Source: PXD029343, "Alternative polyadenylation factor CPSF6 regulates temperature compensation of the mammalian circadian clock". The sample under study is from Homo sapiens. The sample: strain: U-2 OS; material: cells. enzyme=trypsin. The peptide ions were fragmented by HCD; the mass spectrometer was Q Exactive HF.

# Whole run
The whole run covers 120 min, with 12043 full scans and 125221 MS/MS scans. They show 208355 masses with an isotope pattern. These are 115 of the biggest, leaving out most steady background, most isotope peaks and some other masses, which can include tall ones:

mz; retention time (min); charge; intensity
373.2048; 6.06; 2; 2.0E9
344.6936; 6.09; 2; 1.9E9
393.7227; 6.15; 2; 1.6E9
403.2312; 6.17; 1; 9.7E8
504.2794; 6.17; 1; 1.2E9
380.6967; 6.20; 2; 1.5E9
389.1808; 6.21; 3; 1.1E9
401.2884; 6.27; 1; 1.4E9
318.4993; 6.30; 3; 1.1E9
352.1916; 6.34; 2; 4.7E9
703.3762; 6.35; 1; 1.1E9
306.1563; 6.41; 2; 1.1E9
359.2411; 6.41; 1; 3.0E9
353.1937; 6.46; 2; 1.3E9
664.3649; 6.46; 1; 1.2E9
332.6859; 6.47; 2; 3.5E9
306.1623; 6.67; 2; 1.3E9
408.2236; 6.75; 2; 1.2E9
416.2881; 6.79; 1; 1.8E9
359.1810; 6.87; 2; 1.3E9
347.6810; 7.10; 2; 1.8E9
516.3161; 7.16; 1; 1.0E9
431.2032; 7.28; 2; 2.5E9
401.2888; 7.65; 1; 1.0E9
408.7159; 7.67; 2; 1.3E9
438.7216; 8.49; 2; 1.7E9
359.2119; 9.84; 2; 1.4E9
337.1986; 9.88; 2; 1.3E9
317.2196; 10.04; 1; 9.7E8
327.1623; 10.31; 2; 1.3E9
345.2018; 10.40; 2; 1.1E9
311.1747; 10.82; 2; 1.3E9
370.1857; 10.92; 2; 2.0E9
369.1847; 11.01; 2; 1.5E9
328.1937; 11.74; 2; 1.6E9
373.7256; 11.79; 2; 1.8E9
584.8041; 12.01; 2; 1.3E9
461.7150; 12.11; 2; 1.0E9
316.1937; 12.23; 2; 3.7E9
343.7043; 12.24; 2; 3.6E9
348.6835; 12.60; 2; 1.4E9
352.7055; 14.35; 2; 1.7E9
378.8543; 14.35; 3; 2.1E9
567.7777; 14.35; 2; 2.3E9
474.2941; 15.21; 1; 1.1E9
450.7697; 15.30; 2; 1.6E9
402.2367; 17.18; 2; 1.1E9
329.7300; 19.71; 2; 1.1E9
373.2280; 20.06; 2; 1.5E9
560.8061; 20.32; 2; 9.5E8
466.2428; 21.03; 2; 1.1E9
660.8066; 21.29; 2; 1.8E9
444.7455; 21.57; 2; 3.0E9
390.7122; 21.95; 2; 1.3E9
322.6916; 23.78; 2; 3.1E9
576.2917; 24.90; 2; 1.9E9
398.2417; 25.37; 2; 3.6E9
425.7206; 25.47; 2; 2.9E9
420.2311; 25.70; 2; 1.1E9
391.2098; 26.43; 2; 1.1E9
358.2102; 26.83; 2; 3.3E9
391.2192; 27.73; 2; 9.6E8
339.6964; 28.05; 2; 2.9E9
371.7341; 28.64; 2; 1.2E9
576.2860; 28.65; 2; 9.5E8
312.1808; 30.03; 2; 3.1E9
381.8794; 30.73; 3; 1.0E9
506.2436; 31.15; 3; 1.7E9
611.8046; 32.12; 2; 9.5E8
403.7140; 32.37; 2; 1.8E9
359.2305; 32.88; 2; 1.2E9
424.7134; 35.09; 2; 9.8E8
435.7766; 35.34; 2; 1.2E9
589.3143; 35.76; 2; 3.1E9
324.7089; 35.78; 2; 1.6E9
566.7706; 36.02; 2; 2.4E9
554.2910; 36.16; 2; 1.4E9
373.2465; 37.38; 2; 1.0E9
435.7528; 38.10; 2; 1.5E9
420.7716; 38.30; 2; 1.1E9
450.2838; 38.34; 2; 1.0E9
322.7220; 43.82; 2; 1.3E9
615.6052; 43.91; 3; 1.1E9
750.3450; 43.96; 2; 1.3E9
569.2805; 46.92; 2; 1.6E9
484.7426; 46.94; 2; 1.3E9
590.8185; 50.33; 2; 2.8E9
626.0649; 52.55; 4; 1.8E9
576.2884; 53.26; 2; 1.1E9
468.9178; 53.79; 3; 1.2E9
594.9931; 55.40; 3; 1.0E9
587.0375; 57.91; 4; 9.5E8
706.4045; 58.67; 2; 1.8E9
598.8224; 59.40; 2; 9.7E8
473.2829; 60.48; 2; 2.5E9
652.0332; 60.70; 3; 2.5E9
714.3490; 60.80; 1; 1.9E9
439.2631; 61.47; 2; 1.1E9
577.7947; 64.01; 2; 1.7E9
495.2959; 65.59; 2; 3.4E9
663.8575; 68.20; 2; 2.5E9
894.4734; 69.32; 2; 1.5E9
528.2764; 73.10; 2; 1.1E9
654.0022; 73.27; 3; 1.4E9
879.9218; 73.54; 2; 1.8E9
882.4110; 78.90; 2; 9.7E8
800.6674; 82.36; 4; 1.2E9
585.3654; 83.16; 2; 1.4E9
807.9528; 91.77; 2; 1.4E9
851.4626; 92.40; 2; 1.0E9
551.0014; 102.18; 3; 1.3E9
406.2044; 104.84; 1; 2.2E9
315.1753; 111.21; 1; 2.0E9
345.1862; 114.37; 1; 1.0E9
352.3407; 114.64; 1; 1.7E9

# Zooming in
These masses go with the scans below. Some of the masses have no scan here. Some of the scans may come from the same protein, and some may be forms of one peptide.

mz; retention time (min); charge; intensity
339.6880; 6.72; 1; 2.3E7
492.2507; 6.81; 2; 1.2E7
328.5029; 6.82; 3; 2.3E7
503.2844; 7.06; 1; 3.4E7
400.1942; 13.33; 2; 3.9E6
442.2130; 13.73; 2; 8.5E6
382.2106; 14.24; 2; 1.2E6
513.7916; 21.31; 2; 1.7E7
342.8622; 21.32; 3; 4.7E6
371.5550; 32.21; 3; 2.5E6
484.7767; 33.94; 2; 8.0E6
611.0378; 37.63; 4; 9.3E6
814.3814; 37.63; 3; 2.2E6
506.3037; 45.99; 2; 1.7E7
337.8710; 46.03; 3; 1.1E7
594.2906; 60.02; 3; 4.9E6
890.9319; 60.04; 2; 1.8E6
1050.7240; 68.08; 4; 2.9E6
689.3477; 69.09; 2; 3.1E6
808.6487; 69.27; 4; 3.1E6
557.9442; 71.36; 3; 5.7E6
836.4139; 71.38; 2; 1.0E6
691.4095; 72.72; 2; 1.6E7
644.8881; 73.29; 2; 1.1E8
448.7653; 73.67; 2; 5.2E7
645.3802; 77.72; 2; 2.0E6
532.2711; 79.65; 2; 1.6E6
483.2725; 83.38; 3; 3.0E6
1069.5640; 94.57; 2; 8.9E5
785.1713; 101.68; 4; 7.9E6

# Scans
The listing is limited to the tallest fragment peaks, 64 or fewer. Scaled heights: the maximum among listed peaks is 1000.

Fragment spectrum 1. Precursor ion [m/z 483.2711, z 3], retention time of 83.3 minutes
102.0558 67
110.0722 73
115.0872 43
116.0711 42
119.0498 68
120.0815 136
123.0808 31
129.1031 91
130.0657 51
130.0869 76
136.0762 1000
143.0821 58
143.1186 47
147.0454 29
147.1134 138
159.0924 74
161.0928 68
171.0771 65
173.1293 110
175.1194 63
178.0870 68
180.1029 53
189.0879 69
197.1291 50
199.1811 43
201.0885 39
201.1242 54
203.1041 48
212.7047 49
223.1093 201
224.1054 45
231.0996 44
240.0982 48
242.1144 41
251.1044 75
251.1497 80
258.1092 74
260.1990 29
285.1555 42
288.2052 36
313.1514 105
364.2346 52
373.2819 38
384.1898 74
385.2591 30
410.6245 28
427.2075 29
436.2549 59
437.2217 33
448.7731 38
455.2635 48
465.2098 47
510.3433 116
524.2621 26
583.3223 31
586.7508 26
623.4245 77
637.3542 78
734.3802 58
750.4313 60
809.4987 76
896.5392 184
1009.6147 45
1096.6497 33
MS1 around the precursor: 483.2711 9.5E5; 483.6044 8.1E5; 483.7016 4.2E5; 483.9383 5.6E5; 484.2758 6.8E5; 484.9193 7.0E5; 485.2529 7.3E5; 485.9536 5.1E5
Best match: YSTSLSWIHLLK
Conf.: 0.99
Source protein: TBC1 domain family member 23 (TBC1D23, Q9NUY8)
Marked peaks:
  136.0762 immonium Y
  223.1093 a2
  896.5392 y7
  147.1134 y1
  510.3433 y4
  173.1293 internal SL-CO
  129.1031 y1-H2O
  251.1497 internal IH
  623.4245 y5
  130.0869 y1-NH3
  809.4987 y6
  251.1044 b2
  159.0924 immonium W
  110.0722 immonium H
  189.0879 internal ST
  161.0928 internal ST-CO
  171.0771 internal ST-H2O
  201.1242 internal SL
  364.2346 internal IHL
  1009.6147 y8
  448.7731 y7^2
  373.2819 y3
  1096.6497 y9
  260.1990 y2
  524.2621 internal SWIH

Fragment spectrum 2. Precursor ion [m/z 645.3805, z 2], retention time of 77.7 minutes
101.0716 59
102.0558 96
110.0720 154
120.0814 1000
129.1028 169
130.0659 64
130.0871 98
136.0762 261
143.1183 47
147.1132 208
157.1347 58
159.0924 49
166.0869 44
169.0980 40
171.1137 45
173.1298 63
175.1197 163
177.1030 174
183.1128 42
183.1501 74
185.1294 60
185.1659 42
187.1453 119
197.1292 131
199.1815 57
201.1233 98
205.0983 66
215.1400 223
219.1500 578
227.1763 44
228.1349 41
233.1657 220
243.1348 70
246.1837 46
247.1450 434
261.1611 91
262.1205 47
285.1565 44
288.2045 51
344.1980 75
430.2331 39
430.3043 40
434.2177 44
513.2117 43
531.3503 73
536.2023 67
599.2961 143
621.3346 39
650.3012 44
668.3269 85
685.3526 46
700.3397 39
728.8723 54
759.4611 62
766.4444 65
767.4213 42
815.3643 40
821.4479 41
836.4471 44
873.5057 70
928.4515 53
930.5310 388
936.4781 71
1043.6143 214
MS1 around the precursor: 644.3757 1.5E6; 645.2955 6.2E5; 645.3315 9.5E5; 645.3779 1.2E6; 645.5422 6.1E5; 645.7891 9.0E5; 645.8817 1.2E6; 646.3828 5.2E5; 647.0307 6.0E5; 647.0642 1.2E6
Best match: VFIGNLN[+0.9840]TALVK
Conf.: 0.95
Source protein: RNA-binding protein Raly (RALY, Q9UKM9) (or a close relative)
Marked peaks:
  120.0814 immonium F
  219.1500 a2
  247.1450 b2
  930.5310 y9
  233.1657 internal FI-CO
  1043.6143 y10
  147.1132 y1
  129.1028 y1-H2O
  130.0871 y1-NH3
  261.1611 internal FI
  531.3503 y5
  873.5057 y8
  759.4611 y7
  185.1294 internal AL
  157.1347 internal AL-CO
  143.1183 internal IG-CO
  246.1837 y2
  171.1137 internal IG
  285.1565 internal IGN
  228.1349 internal NL
  430.3043 y4

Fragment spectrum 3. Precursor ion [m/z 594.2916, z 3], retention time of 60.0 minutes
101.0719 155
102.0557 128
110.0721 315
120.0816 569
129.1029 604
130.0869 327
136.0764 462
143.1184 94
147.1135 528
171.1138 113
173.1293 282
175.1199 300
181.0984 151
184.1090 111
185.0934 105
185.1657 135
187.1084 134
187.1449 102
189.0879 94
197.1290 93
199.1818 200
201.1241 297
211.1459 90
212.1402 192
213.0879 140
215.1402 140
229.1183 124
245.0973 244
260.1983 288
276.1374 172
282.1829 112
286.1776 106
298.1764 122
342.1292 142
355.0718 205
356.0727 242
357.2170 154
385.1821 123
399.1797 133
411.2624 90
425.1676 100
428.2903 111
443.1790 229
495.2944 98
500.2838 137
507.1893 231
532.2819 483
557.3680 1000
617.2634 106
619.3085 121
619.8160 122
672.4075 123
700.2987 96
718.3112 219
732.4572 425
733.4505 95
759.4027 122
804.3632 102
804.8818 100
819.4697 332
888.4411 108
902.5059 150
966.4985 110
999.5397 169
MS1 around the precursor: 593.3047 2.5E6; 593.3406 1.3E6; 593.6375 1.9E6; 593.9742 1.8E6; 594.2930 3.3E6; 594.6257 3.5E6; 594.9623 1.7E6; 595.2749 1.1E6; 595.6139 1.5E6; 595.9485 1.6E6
Best match: M[+15.9949]KPDETPM[+15.9949]FDPSLLK
Conf.: 0.99
Source protein: Glucosamine 6-phosphate N-acetyltransferase (GNPNAT1, Q96EK6)
Marked peaks:
  557.3680 y5
  129.1029 y1-H2O
  120.0816 immonium F
  147.1135 y1
  532.2819 y9^2
  819.4697 y7
  130.0869 y1-NH3
  260.1983 y2
  507.1893 internal PM[+15.9949]FD
  443.1790 internal PDET
  718.3112 b6
  212.1402 b2-CH4SO
  276.1374 b2
  902.5059 y8-CH4SO
  342.1292 internal PDE
  500.2838 y9-CH4SO^2
  399.1797 b7-H2O^2
  102.0557 immonium E
  298.1764 internal PSL
  966.4985 y8
  617.2634 b5
  187.1449 y3^2
  700.2987 b6-H2O
  411.2624 internal PSLL

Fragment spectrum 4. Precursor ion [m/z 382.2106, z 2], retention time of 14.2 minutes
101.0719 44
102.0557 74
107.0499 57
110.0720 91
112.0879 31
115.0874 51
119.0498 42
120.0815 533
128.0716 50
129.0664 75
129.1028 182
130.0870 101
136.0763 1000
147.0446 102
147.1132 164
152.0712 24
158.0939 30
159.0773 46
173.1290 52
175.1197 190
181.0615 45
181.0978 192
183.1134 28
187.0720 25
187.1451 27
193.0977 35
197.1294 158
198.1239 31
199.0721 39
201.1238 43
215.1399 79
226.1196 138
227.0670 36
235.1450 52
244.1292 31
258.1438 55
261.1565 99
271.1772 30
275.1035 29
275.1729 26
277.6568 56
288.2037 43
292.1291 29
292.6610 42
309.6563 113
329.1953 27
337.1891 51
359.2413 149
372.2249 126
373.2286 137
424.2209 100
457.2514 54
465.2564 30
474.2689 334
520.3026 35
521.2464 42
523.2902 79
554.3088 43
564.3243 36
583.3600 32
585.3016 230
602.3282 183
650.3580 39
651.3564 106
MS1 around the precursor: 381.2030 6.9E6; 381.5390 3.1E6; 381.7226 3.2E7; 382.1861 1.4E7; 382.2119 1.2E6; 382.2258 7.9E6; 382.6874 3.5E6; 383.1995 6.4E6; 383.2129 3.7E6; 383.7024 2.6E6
Best match: KDKMGGK
Conf.: 0.90
Source protein: Dynein axonemal assembly factor 19 (DNAAF19, Q8IW40)
Marked peaks:
  129.1028 y1-H2O
  147.1132 y1
  226.1196 b2-H2O
  372.2249 b3
  130.0870 y1-NH3
  261.1565 y3
  244.1292 b2

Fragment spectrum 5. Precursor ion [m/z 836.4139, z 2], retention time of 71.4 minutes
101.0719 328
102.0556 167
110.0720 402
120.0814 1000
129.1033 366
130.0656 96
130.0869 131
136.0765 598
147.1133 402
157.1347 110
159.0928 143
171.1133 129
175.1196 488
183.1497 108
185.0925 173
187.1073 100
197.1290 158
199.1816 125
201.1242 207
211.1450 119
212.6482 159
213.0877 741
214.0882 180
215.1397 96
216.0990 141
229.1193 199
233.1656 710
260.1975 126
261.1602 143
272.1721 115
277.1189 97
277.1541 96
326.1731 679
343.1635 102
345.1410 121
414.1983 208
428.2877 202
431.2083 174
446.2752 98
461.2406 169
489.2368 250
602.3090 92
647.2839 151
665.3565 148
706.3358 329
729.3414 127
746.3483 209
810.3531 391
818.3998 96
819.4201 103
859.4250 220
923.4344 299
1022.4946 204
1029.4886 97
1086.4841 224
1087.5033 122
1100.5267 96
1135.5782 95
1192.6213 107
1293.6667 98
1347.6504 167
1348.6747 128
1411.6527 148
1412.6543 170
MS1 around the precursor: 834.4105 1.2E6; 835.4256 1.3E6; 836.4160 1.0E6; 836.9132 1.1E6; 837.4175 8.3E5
Best match: FIPDIYIYTDHM[+15.9949]K
Conf.: 0.99
Source protein: RNA 3'-terminal phosphate cyclase-like protein (RCL1, Q9Y2P8)
Marked peaks:
  120.0814 immonium F
  233.1656 a2
  326.1731 internal IPD
  136.0765 immonium Y
  110.0720 immonium H
  147.1133 y1
  810.3531 y6
  129.1033 y1-H2O
  706.3358 y11^2
  923.4344 y7
  489.2368 internal PDIY
  1086.4841 y8
  746.3483 y6-CH4SO
  1022.4946 y8-CH4SO
  431.2083 y3
  1412.6543 y11 isotope
  647.2839 y5
  1411.6527 y11
  261.1602 b2
  130.0869 y1-NH3
  277.1189 y2-NH3
  1135.5782 y9-CH4SO

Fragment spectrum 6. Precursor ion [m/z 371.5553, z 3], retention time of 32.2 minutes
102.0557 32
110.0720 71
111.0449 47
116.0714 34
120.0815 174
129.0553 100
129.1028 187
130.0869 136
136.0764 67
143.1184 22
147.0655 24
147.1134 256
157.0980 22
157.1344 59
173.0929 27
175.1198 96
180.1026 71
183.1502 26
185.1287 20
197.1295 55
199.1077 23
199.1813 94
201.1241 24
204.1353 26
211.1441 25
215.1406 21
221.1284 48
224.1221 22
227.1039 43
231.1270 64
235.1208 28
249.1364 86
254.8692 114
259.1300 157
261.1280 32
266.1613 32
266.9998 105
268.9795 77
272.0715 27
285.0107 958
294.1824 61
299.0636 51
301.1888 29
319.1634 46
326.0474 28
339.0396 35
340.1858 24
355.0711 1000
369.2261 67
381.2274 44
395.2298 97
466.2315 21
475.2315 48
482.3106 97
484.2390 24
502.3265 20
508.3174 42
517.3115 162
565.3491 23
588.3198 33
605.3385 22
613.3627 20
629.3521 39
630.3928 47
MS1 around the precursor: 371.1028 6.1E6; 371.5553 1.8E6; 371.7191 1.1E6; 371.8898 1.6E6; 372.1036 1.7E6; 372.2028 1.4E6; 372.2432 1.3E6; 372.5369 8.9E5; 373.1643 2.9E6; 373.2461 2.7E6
Best match: KHPELITFK
Conf.: 0.99
Source protein: TBC1 domain family member 23 (TBC1D23, Q9NUY8)
Marked peaks:
  147.1134 y1
  129.1028 y1-H2O
  120.0815 immonium F
  130.0869 y1-NH3
  395.2298 y3
  249.1364 b2-NH3
  110.0720 immonium H
  294.1824 y2
  475.2315 b4-NH3
  508.3174 y4
  588.3198 b5-NH3
  102.0557 immonium E
  266.1613 b2
  605.3385 b5

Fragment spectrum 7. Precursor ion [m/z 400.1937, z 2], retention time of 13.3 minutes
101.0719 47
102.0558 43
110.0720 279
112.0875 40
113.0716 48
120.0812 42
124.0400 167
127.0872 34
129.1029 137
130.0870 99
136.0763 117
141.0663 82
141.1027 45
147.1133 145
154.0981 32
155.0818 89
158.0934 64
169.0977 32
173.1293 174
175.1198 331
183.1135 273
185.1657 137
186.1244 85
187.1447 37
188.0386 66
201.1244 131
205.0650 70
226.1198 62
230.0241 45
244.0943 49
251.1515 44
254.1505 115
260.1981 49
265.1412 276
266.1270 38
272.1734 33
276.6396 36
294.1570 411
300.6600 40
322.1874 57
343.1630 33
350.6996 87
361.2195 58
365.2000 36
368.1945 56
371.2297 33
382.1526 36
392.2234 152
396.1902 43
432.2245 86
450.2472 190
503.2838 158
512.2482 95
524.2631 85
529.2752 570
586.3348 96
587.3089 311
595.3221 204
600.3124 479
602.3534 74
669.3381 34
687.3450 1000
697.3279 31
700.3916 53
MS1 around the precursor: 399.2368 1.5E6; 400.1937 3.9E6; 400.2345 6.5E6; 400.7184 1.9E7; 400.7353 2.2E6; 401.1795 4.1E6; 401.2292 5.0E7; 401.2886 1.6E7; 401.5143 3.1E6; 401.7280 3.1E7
Best match: GM[+15.9949]AYSVR
Conf.: 0.80
Source protein: RNA 3'-terminal phosphate cyclase-like protein (RCL1, Q9Y2P8), if the peptide is right
Marked peaks:
  175.1198 y1
  595.3221 y5
  136.0763 immonium Y
  141.0663 b2-CH4SO
  205.0650 b2
  158.0934 y1-NH3
  361.2195 y3
  368.1945 p-CH4SO^2
  112.0875 immonium R-NH3

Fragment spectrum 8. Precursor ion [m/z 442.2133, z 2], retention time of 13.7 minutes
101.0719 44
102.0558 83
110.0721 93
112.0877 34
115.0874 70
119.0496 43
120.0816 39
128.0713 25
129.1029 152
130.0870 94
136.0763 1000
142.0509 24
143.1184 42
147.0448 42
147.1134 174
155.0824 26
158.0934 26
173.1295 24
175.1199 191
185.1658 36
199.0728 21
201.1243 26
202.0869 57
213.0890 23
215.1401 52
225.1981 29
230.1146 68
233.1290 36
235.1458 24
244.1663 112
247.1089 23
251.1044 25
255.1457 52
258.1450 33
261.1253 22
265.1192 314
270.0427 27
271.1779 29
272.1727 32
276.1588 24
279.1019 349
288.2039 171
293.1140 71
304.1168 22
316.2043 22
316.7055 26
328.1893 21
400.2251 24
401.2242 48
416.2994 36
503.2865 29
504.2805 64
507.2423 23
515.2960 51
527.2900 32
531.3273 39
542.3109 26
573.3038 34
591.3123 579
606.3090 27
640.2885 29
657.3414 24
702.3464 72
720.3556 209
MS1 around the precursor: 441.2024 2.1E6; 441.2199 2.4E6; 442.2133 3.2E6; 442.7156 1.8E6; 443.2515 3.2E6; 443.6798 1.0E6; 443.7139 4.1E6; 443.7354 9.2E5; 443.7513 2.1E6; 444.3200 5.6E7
Best match: YESSEIR
Conf.: 0.99
Source protein: Protein disulfide isomerase CRELD2 (CRELD2, Q6UXH1)
Marked peaks:
  136.0763 immonium Y
  591.3123 y5
  265.1192 a2
  720.3556 y6
  175.1199 y1
  288.2039 y2
  102.0558 immonium E
  702.3464 y6-H2O
  293.1140 b2
  504.2805 y4
  112.0877 immonium R-NH3
  573.3038 y5-H2O
  271.1779 y2-NH3
  158.0934 y1-NH3
  400.2251 y3-NH3
  304.1168 internal ESS

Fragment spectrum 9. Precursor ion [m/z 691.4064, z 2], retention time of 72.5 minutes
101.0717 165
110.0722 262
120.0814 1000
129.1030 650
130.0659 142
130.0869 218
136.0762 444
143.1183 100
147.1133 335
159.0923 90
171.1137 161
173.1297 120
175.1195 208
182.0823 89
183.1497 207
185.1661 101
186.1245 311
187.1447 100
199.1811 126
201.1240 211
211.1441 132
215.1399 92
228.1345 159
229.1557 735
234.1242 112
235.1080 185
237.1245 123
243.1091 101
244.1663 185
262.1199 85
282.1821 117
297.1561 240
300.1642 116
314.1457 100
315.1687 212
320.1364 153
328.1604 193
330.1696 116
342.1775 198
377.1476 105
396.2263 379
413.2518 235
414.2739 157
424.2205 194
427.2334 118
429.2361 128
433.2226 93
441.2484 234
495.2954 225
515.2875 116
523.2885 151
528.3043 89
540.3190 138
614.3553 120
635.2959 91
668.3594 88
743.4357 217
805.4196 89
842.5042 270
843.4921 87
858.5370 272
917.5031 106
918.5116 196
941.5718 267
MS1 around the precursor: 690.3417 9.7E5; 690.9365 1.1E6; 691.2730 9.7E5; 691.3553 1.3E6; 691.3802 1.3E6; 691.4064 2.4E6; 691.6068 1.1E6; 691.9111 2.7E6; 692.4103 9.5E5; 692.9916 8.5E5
Best match: LGGNVVVSLEGKPL
Conf.: 0.99
Source protein: Cofilin-2 (CFL2, Q9Y281)
Marked peaks:
  229.1557 y2
  842.5042 y8
  941.5718 y9
  297.1561 internal EGK-H2O
  413.2518 a5
  441.2484 b5
  743.4357 y7
  315.1687 internal EGK
  342.1775 b4
  424.2205 b5-NH3
  171.1137 b2
  228.1345 b3
  414.2739 y4
  523.2885 b6-NH3
  540.3190 b6
  211.1441 y2-H2O
  429.2361 internal VSLE
  330.1696 internal SLE
  143.1183 a2

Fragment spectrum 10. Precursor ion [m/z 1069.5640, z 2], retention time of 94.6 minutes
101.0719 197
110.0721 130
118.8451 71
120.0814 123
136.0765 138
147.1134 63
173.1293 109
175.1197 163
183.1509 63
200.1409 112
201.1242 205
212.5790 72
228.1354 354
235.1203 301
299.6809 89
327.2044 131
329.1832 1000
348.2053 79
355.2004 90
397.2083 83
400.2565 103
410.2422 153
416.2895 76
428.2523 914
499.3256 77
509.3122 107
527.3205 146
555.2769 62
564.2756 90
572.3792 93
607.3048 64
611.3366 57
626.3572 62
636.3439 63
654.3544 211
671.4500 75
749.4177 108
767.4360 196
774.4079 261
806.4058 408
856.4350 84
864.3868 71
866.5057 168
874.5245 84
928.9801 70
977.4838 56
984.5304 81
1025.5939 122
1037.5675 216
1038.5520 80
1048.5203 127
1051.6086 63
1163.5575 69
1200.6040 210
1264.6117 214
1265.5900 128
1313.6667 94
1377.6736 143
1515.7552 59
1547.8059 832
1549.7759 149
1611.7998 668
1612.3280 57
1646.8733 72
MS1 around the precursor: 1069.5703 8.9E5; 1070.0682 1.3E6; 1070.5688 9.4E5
Best match: TVQVVPHITDAIQEWVM[+15.9949]R
Conf.: 0.99
Source protein: CTP synthase 1 (CTPS1, P17812)
Marked peaks:
  329.1832 b3
  428.2523 b4
  1547.8059 y13-CH4SO
  1611.7998 y13
  806.4058 y13^2
  228.1354 internal VQ
  235.1203 internal PH
  774.4079 y13-CH4SO^2
  1037.5675 p-CH4SO^2
  1264.6117 y10
  1200.6040 y10-CH4SO
  201.1242 b2
  101.0719 immonium Q
  175.1197 y1
  410.2422 b4-H2O
  527.3205 b5
  327.2044 internal VQV
  110.0721 immonium H
  1048.5203 y8
  200.1409 internal VQ-CO
  173.1293 a2
  509.3122 b5-H2O
  400.2565 a4
  564.2756 internal PHITD
  874.5245 b8
  984.5304 y8-CH4SO
  348.2053 internal PHI
  499.3256 a5
  1646.8733 y14-CH4SO
  1163.5575 y9
  607.3048 y4
  977.4838 y7

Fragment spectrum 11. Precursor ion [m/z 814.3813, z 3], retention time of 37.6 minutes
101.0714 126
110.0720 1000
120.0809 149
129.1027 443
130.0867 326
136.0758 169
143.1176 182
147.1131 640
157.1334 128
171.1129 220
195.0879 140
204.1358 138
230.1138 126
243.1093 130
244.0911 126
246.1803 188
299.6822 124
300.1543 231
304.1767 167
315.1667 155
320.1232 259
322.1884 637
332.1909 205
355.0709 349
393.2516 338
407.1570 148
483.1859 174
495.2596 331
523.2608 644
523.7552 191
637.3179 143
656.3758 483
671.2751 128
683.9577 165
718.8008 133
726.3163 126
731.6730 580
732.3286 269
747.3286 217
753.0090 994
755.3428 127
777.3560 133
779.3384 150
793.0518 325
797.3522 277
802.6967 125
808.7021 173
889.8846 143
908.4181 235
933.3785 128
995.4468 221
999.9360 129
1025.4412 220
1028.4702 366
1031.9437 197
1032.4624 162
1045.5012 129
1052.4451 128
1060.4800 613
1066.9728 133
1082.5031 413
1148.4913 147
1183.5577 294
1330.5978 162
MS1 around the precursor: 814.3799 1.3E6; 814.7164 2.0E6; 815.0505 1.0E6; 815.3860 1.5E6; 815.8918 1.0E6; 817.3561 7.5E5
Best match: LAHGGQVNLDM[+15.9949]EDHRDEDFVK
Conf.: 0.90
Source protein: NSFL1 cofactor p47 (NSFL1C, Q9UNZ2)
Marked peaks:
  110.0720 immonium H
  523.2608 y8^2
  147.1131 y1
  322.1884 b3
  1060.4800 y18^2
  129.1027 y1-H2O
  1028.4702 y8-NH3
  393.2516 y3
  130.0867 y1-NH3
  1031.9437 y17^2
  246.1803 y2
  808.7021 p-NH3^3
  304.1767 b3-H2O
  120.0809 immonium F
  637.3179 y5
  889.8846 y14^2
  718.8008 y11^2
  243.1093 internal GGQ
  1045.5012 y8
  157.1334 a2
  101.0714 immonium Q

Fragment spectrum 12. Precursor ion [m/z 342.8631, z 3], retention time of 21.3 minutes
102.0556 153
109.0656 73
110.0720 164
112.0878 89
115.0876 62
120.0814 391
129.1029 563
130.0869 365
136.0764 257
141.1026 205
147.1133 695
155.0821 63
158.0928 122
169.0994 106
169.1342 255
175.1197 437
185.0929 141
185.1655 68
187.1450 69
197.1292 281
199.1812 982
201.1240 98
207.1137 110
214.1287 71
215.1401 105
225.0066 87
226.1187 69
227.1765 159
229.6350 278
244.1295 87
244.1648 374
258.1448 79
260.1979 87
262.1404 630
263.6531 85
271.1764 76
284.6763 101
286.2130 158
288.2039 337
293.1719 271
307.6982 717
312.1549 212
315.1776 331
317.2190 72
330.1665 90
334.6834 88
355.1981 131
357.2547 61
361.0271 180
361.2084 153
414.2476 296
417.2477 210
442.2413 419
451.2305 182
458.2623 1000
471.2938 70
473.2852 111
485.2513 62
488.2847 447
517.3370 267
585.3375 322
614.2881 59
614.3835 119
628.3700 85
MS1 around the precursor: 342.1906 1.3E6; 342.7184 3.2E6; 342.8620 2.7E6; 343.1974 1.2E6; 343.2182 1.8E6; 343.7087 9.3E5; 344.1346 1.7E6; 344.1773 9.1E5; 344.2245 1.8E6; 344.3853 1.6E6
Best match: RGEVPAELR
Conf.: 0.99
Source protein: NSFL1 cofactor p47 (NSFL1C, Q9UNZ2)
Marked peaks:
  488.2847 y4
  175.1197 y1
  442.2413 b4
  288.2039 y2
  315.1776 a3
  585.3375 y5
  414.2476 a4
  293.1719 y5^2
  417.2477 y3
  102.0556 immonium E
  158.0928 y1-NH3
  112.0878 immonium R-NH3
  271.1764 y2-NH3
  214.1287 b2

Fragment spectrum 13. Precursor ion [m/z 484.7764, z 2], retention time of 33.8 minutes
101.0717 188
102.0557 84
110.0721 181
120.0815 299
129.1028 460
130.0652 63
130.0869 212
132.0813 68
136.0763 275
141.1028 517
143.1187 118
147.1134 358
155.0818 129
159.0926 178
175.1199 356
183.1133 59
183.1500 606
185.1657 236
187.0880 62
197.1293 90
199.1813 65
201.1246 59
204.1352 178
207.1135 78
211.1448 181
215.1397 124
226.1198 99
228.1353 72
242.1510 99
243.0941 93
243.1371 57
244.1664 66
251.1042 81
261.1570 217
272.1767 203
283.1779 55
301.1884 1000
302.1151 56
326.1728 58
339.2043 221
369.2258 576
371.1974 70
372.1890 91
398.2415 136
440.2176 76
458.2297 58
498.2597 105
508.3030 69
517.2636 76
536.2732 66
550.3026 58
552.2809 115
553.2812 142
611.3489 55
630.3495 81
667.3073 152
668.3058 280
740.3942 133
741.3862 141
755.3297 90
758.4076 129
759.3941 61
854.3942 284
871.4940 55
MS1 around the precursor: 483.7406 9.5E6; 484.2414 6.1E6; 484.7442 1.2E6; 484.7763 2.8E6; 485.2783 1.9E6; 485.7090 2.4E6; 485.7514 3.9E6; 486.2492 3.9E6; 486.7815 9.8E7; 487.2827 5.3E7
Best match: PIQLTDPGK
Conf.: 0.99
Source protein: RNA 3'-terminal phosphate cyclase-like protein (RCL1, Q9Y2P8)
Marked peaks:
  301.1884 y3
  183.1500 a2
  129.1028 y1-H2O
  147.1134 y1
  339.2043 b3
  130.0869 y1-NH3
  101.0717 immonium Q
  211.1448 b2
  204.1352 y2
  741.3862 y7-NH3
  740.3942 y7-H2O
  758.4076 y7
  630.3495 y6
  517.2636 y5
  371.1974 y7-NH3^2
  458.2297 internal QLTD
  871.4940 y8
  283.1779 y3-H2O

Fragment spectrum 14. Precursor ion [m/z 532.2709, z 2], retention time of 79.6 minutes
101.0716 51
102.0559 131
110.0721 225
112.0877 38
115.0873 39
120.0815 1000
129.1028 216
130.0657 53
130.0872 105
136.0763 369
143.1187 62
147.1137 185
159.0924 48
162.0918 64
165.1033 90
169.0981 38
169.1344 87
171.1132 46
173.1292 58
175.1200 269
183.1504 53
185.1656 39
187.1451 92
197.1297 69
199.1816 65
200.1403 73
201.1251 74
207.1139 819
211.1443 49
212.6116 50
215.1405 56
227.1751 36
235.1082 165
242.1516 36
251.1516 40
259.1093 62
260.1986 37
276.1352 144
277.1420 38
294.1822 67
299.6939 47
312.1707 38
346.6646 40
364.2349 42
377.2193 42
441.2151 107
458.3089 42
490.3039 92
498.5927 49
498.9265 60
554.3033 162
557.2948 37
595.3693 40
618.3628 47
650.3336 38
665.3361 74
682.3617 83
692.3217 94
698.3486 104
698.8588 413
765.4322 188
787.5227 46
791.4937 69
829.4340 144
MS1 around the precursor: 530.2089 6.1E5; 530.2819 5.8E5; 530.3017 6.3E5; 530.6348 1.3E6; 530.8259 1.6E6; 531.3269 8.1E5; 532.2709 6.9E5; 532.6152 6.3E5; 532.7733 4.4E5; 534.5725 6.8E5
Best match: SFFQIM[+15.9949]FK
Conf.: 0.99
Source protein: RNA 3'-terminal phosphate cyclase-like protein (RCL1, Q9Y2P8)
Marked peaks:
  120.0815 immonium F
  207.1139 a2
  129.1028 y1-H2O
  765.4322 y6-CH4SO
  147.1137 y1
  235.1082 b2
  554.3033 y4
  829.4340 y6
  441.2151 y3
  130.0872 y1-NH3
  490.3039 y4-CH4SO
  682.3617 y5
  665.3361 y5-NH3
  294.1822 y2
  101.0716 immonium Q
  618.3628 y5-CH4SO
  377.2193 y3-CH4SO

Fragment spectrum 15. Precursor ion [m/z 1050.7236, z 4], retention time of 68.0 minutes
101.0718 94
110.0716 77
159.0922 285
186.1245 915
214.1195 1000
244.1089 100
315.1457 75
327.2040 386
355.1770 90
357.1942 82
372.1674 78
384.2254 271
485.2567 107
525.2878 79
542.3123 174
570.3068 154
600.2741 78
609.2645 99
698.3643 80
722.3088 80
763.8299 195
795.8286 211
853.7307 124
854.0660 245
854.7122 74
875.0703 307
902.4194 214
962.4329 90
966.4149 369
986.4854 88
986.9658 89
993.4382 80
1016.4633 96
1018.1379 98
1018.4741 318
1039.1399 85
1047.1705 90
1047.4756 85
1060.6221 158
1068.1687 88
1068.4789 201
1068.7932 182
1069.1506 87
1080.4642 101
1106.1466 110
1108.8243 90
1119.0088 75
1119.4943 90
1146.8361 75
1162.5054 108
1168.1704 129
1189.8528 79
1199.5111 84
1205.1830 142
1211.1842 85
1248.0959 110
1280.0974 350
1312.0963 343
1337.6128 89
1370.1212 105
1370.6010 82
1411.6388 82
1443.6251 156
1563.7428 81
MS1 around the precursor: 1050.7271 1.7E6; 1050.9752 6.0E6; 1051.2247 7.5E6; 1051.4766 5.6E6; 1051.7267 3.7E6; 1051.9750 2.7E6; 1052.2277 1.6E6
Best match: NVLGWQDANSTEFDPTTSHPVVVDM[+15.9949]PEHNPGQM[+31.9898]GGTMR
Conf.: 0.20
Lower-ranked matches: NVLGWQDANSTEFDPTTSHPVVVDM[+15.9949]PEHNPGQMGGTM[+31.9898]R (confidence 0.15)
Source protein: CTP synthase 1 (CTPS1, P17812), if the peptide is right
Marked peaks under the best match:
  214.1195 b2
  186.1245 a2
  327.2040 b3
  966.4149 y9
  1280.0974 y24-CH4SO^2
  1312.0963 y24^2
  875.0703 y24^3
  159.0922 immonium W
  384.2254 b4
  795.8286 y14^2
  1068.4789 b10-NH3
  763.8299 y14-CH4SO^2
  542.3123 a5
  1443.6251 y13
  570.3068 b5
  1168.1704 y32^3
  1106.1466 y30^3
  1248.0959 b23^2
  1162.5054 y21^2
  1370.1212 b25-H2O^2
  1080.4642 y10
  244.1089 internal GW
  609.2645 y11^2
  101.0718 immonium Q
  962.4329 y26^3
  1039.1399 y28^3
  1199.5111 y11-H2O
  1370.6010 b25-NH3^2
  357.1942 internal LGW
  722.3088 y13^2
  698.3643 b6
  993.4382 y18-NH3^2
  372.1674 internal GWQ
  110.0716 immonium H
  1119.0088 y20^2
  315.1457 internal WQ

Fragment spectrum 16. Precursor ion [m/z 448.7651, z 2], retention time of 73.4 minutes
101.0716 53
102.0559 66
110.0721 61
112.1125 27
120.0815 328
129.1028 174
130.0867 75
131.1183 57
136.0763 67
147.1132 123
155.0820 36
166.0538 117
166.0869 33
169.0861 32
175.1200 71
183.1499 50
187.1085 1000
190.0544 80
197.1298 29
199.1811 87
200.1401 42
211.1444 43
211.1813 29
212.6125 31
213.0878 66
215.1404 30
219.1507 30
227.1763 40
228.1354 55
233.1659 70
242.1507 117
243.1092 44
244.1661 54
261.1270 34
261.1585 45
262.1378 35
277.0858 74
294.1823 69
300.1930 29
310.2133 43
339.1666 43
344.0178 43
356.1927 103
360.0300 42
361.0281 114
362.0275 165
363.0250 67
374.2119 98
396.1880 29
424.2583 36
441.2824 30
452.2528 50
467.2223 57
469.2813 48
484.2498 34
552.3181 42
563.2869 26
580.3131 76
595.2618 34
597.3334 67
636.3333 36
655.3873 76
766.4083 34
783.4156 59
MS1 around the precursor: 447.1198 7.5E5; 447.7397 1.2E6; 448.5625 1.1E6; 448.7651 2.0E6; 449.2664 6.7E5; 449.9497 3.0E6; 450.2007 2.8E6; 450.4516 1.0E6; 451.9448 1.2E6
Best match: not identified

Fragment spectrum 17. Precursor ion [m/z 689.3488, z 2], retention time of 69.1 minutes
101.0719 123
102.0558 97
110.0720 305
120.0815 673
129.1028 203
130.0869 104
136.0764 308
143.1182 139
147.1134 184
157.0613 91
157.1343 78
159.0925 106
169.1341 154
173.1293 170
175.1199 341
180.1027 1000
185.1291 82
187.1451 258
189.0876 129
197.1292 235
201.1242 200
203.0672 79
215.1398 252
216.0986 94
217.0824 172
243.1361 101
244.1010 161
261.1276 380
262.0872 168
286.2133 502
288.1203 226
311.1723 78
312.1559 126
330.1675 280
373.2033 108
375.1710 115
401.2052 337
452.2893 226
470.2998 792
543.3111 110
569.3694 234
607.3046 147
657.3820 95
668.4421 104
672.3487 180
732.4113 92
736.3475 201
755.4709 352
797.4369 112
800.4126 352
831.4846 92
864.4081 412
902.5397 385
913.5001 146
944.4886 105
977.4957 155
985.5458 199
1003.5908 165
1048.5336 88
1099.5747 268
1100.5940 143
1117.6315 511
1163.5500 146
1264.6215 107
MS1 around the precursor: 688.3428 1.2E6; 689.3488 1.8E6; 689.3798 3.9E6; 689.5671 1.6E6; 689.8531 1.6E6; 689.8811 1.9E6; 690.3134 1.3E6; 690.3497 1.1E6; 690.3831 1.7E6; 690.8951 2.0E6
Against scan 10, this peptide measures about 760.43 Da lighter. The peaks in common include scan 10's y1, y4, y7, y8 and y9.
Best match: ITDAIQEWVM[+15.9949]R
Conf.: 0.90
Lower-ranked matches: ITDAIQEW[+15.9949]VMR (confidence 0.10)
Source protein: CTP synthase 1 (CTPS1, P17812)
Marked peaks under the best match:
  864.4081 y6
  800.4126 y6-CH4SO
  175.1199 y1
  401.2052 b4
  330.1675 b3
  187.1451 a2
  215.1398 b2
  197.1292 b2-H2O
  288.1203 internal TDA
  736.3475 y5
  672.3487 y5-CH4SO
  977.4957 y7
  607.3046 y4
  913.5001 y7-CH4SO
  1163.5500 y9
  312.1559 b3-H2O
  101.0719 immonium Q
  159.0925 immonium W
  102.0558 immonium E
  1048.5336 y8

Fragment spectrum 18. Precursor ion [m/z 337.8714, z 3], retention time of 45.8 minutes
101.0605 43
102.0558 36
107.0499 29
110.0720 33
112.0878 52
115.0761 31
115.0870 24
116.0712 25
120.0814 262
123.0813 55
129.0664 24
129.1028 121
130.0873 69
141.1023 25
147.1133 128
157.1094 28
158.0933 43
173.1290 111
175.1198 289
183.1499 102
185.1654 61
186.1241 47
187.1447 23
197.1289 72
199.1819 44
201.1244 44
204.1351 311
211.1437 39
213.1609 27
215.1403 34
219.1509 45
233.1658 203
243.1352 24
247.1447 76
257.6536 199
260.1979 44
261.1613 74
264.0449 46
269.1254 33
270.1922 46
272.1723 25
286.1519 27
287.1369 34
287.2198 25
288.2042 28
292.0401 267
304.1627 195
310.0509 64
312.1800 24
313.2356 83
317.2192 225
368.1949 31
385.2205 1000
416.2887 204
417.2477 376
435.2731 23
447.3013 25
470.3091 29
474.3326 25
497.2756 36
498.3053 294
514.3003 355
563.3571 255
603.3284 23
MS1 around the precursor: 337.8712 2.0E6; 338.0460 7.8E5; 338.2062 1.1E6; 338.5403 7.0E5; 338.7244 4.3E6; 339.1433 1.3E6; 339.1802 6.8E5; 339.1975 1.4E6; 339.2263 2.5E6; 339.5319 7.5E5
Best match: RLDLPIER
Conf.: 0.99
Source protein: CTP synthase 1 (CTPS1, P17812)
Marked peaks:
  385.2205 b3
  417.2477 y3
  514.3003 y4
  498.3053 b4
  175.1198 y1
  257.6536 y4^2
  304.1627 y2
  183.1499 internal LP-CO
  112.0878 immonium R-NH3
  270.1922 b2
  158.0933 y1-NH3
  211.1437 internal LP
  102.0558 immonium E
  497.2756 y4-NH3
  287.1369 y2-NH3
  215.1403 internal IE-CO
  368.1949 b3-NH3
  470.3091 a4
  157.1094 y1-H2O
  286.1519 y2-H2O
  243.1352 internal IE

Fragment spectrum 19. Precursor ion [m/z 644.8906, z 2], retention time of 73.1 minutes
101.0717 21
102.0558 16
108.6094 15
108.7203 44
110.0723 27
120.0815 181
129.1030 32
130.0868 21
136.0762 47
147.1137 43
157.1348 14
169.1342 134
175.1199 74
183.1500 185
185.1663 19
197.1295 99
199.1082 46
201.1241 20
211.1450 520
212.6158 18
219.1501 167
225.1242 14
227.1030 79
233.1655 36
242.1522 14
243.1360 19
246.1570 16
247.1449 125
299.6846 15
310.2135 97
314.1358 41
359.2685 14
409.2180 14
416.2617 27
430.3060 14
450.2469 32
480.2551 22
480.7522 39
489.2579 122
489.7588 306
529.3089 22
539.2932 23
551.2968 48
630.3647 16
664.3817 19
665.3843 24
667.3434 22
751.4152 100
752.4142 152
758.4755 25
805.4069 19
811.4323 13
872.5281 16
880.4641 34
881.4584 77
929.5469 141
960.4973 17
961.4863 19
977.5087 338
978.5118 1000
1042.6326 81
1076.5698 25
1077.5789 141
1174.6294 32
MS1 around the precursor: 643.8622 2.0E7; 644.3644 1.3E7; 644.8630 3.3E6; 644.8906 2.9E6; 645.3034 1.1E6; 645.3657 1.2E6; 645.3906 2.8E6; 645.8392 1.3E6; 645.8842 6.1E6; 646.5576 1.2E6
Against scan 2, the neutral mass is about 0.98 Da lighter. Recurring here: scan 2's b2, y1 and y4. Moved by the same mass: that scan's y7 to 758.4755, y8 to 872.5281, y9 to 929.5469, y10 to 1042.6326.
Best match: VFIGNLNTALVK
Conf.: 0.98
Source protein: RNA-binding protein Raly (RALY, Q9UKM9) (or a close relative)
Marked peaks:
  120.0815 immonium F
  219.1501 a2
  929.5469 y9
  247.1449 b2
  1042.6326 y10
  147.1137 y1
  129.1030 y1-H2O
  758.4755 y7
  130.0868 y1-NH3
  872.5281 y8
  430.3060 y4
  359.2685 y3
Further peaks fit a co-eluting peptide: LPVPESITGFAR (2+), giving y1 175.1199, b2 211.1450, y2 246.1570, b3 310.2135, y4 450.2469, y5 551.2968, y6 664.3817, y7 751.4152, y8 880.4641, y9 977.5087

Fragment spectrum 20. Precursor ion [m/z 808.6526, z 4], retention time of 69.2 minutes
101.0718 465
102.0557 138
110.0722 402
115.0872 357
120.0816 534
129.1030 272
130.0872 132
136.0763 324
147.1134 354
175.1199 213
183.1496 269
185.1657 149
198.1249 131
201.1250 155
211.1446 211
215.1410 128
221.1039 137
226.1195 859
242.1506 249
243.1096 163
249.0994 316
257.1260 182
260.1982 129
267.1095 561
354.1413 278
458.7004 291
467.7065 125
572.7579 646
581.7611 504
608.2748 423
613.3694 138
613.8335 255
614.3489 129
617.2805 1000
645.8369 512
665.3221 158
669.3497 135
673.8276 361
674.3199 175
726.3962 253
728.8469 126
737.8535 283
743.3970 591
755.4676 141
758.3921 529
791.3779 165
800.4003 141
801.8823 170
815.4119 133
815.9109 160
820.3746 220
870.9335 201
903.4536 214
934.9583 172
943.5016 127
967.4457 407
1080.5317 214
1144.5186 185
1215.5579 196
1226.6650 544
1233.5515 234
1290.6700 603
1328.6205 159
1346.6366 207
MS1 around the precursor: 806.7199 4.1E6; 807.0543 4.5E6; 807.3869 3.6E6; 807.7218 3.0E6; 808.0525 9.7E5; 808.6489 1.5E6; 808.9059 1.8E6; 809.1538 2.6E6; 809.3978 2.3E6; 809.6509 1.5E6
Best match: EHSSLGHADLDALQQNPQPLIFHM[+15.9949]EM[+15.9949]LK
Conf.: 0.99
Source protein: AH receptor-interacting protein (AIP, O00170)
Marked peaks:
  617.2805 b12^2
  226.1195 internal PQ
  572.7579 b11-H2O^2
  1290.6700 y10
  267.1095 b2
  1226.6650 y10-CH4SO
  120.0816 immonium F
  758.3921 y12^2
  645.8369 y10^2
  581.7611 b11^2
  101.0718 immonium Q
  608.2748 b12-H2O^2
  967.4457 y7
  110.0722 immonium H
  673.8276 b13^2
  147.1134 y1
  249.0994 b2-H2O
  458.7004 b9-H2O^2
  737.8535 b14^2
  354.1413 b3
  129.1030 y1-H2O
  183.1496 internal PL-CO
  613.8335 y10-CH4SO^2
  726.3962 y12-CH4SO^2
  242.1506 internal LQ
  1233.5515 b12
  820.3746 y6
  1080.5317 y8
  211.1446 internal PL
  1346.6366 b13
  870.9335 y14-NH3^2
  1215.5579 b12-H2O
  1144.5186 b11-H2O
  257.1260 internal QQ
  934.9583 y15-NH3^2
  801.8823 b15^2
  243.1096 internal QN
  815.9109 y13^2 isotope
  1328.6205 b13-H2O
  201.1250 internal SL
  102.0557 a1
  815.4119 y13^2
  130.0872 y1-NH3
  198.1249 internal PQ-CO
  260.1982 y2
  728.8469 b14-H2O^2
  467.7065 b9^2

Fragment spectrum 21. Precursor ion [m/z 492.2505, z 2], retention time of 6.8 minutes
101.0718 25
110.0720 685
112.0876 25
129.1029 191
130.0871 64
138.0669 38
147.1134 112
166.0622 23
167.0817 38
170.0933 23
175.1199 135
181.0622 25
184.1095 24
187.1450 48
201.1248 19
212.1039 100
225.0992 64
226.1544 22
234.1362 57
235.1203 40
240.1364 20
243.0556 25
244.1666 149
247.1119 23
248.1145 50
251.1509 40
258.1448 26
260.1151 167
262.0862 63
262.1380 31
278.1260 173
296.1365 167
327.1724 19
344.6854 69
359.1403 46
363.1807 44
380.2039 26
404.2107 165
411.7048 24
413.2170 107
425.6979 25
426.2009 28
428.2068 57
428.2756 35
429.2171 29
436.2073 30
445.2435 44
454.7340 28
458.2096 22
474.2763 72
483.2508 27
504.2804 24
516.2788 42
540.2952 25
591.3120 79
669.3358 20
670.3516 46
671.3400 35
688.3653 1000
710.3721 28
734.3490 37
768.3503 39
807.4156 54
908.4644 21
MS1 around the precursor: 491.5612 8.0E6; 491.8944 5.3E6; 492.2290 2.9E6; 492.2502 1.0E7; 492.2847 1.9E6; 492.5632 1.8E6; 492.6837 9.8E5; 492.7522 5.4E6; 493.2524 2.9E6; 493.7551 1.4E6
Best match: ASHPSVTER
Conf.: 0.99
Source protein: Mannosyl-oligosaccharide glucosidase (MOGS, Q13724)
Marked peaks:
  688.3653 y6
  110.0720 immonium H
  278.1260 b3-H2O
  296.1365 b3
  404.2107 y7-H2O^2
  175.1199 y1
  413.2170 y7^2
  591.3120 y5
  344.6854 y6^2
  225.0992 internal SH
  807.4156 y7-H2O
  670.3516 y6-H2O
  235.1203 internal HP
  671.3400 y6-NH3
  483.2508 p-H2O^2
  112.0876 immonium R-NH3
  504.2804 y4
  201.1248 internal VT

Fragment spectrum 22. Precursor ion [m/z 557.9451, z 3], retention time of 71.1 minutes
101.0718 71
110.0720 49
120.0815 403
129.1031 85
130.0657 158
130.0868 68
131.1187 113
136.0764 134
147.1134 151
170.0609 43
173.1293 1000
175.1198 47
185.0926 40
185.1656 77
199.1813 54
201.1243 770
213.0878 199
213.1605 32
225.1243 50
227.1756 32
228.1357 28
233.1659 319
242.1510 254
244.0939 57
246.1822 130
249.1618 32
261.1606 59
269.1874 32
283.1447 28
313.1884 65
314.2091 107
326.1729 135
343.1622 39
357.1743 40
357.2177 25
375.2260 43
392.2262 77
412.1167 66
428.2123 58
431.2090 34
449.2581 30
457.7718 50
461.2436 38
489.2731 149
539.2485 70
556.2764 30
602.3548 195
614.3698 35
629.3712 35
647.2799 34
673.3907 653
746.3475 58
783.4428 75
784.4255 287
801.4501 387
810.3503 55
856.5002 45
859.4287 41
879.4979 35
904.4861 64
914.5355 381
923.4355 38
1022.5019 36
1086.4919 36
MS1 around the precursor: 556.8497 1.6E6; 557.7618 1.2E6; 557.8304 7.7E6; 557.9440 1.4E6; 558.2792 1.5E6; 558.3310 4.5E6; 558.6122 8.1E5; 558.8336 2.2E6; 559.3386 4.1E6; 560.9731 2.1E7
The same neutral mass as scan 5, at another charge and at about the same time. Shared peaks include that scan's b2, y1, y3, y5, y6, y7 and y8.
Best match: FIPDIYIYTDHM[+15.9949]K
Conf.: 0.99
Source protein: RNA 3'-terminal phosphate cyclase-like protein (RCL1, Q9Y2P8)
Marked peaks:
  120.0815 immonium F
  233.1659 a2
  147.1134 y1
  136.0764 immonium Y
  129.1031 y1-H2O
  130.0868 y1-NH3
  261.1606 b2
  746.3475 y6-CH4SO
  810.3503 y6
  110.0720 immonium H
  859.4287 y7-CH4SO
  923.4355 y7
  1022.5019 y8-CH4SO
  1086.4919 y8
  431.2090 y3
  647.2799 y5

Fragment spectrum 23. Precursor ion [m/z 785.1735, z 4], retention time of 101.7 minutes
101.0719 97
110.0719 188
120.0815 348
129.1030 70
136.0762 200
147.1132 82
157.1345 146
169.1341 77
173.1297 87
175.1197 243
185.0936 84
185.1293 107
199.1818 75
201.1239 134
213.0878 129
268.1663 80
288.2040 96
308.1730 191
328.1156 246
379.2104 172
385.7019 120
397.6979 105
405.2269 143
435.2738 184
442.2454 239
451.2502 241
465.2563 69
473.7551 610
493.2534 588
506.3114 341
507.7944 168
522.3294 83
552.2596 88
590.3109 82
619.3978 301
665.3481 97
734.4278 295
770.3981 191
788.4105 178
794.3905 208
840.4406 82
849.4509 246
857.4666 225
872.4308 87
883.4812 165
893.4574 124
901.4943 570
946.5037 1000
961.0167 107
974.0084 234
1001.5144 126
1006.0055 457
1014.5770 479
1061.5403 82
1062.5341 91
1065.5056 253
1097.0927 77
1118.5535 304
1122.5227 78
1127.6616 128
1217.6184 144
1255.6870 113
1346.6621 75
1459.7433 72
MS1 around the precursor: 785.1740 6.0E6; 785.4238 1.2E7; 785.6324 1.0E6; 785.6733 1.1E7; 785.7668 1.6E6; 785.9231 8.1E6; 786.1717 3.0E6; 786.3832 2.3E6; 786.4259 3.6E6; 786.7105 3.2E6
Best match: AVHANPPTLLLPVAHM[+15.9949]LEVGDPDDLAFLR
Conf.: 0.99
Source protein: Mannosyl-oligosaccharide glucosidase (MOGS, Q13724)
Marked peaks:
  946.5037 y8
  473.7551 y8^2
  493.2534 b5
  901.4943 b9
  1014.5770 b10
  1006.0055 y18^2
  120.0815 immonium F
  506.3114 y4
  1118.5535 y10
  619.3978 y5
  734.4278 y6
  328.1156 internal DPD
  849.4509 y7
  175.1197 y1
  451.2502 b9^2
  442.2454 b9-H2O^2
  974.0084 y18-CH4SO^2
  770.3981 b8-H2O
  308.1730 b3
  110.0719 immonium H
  435.2738 y3
  788.4105 b8
  379.2104 b4
  507.7944 b10^2
  883.4812 b9-H2O
  157.1345 internal LA-CO
  1217.6184 y11
  405.2269 internal PVAH
  213.0878 internal DP
  1127.6616 b11
  385.7019 b8-H2O^2
  185.1293 internal LA
  665.3481 internal PVAHM[+15.9949]L
  288.2040 y2
  552.2596 internal PVAHM[+15.9949]
  872.4308 y15^2
  185.0936 internal DP-CO
  522.3294 internal PPTLL
  1061.5403 y9
  590.3109 b6
  268.1663 internal PVA
  1346.6621 y12
  1459.7433 y13
  465.2563 a5

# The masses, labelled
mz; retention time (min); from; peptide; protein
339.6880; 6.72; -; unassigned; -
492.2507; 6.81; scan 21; ASHPSVTER; MOGS
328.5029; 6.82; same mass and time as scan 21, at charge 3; ASHPSVTER; MOGS
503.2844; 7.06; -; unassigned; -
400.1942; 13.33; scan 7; GM[+15.9949]AYSVR (uncertain); RCL1, if the peptide is right
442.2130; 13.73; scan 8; YESSEIR; CRELD2
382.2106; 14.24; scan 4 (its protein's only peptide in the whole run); KDKMGGK; DNAAF19 (rests on one peptide)
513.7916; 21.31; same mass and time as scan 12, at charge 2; RGEVPAELR; NSFL1C
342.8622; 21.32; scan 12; RGEVPAELR; NSFL1C
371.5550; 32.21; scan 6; KHPELITFK; TBC1D23
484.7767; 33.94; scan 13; PIQLTDPGK; RCL1
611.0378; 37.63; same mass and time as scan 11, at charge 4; LAHGGQVNLDM[+15.9949]EDHRDEDFVK; NSFL1C
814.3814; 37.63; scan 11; LAHGGQVNLDM[+15.9949]EDHRDEDFVK; NSFL1C
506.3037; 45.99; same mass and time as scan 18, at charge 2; RLDLPIER; CTPS1
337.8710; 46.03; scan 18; RLDLPIER; CTPS1
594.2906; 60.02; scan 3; M[+15.9949]KPDETPM[+15.9949]FDPSLLK; GNPNAT1
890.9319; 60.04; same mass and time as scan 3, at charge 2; M[+15.9949]KPDETPM[+15.9949]FDPSLLK; GNPNAT1
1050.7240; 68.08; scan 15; NVLGWQDANSTEFDPTTSHPVVVDM[+15.9949]PEHNPGQM[+31.9898]GGTMR (only a guess); CTPS1, if the peptide is right
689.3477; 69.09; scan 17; ITDAIQEWVM[+15.9949]R (site uncertain); CTPS1
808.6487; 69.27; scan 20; EHSSLGHADLDALQQNPQPLIFHM[+15.9949]EM[+15.9949]LK; AIP
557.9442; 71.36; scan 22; FIPDIYIYTDHM[+15.9949]K; RCL1
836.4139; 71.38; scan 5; FIPDIYIYTDHM[+15.9949]K; RCL1
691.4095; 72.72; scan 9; LGGNVVVSLEGKPL; CFL2
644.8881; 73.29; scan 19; VFIGNLNTALVK; RALY (or a close relative)
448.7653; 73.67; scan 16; unassigned; -
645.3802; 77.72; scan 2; VFIGNLN[+0.9840]TALVK; RALY (or a close relative)
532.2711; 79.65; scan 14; SFFQIM[+15.9949]FK; RCL1
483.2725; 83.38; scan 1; YSTSLSWIHLLK; TBC1D23
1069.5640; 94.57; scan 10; TVQVVPHITDAIQEWVM[+15.9949]R; CTPS1
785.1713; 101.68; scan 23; AVHANPPTLLLPVAHM[+15.9949]LEVGDPDDLAFLR; MOGS

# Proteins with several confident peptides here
- Scans 1 and 6: 2 peptides of TBC1 domain family member 23 (TBC1D23, Q9NUY8). These scans cover residues 122-133 and 649-657 of its 699 residues.
- Scans 5, 13, 14 and 22: 3 peptides of RNA 3'-terminal phosphate cyclase-like protein (RCL1, Q9Y2P8). These scans cover residues 179-187, 219-231 and 333-340 of its 373 residues. Scan 7 may belong here too.
- Scans 10, 17 and 18: 3 peptides of CTP synthase 1 (CTPS1, P17812). These scans cover residues 110-127 and 269-276 of its 591 residues. Scan 15 may belong here too.
- Scans 11 and 12: 2 peptides of NSFL1 cofactor p47 (NSFL1C, Q9UNZ2). These scans cover residues 215-223 and 225-245 of its 370 residues.
- Scans 21 and 23: 2 peptides of Mannosyl-oligosaccharide glucosidase (MOGS, Q13724). These scans cover residues 507-535 and 588-596 of its 837 residues.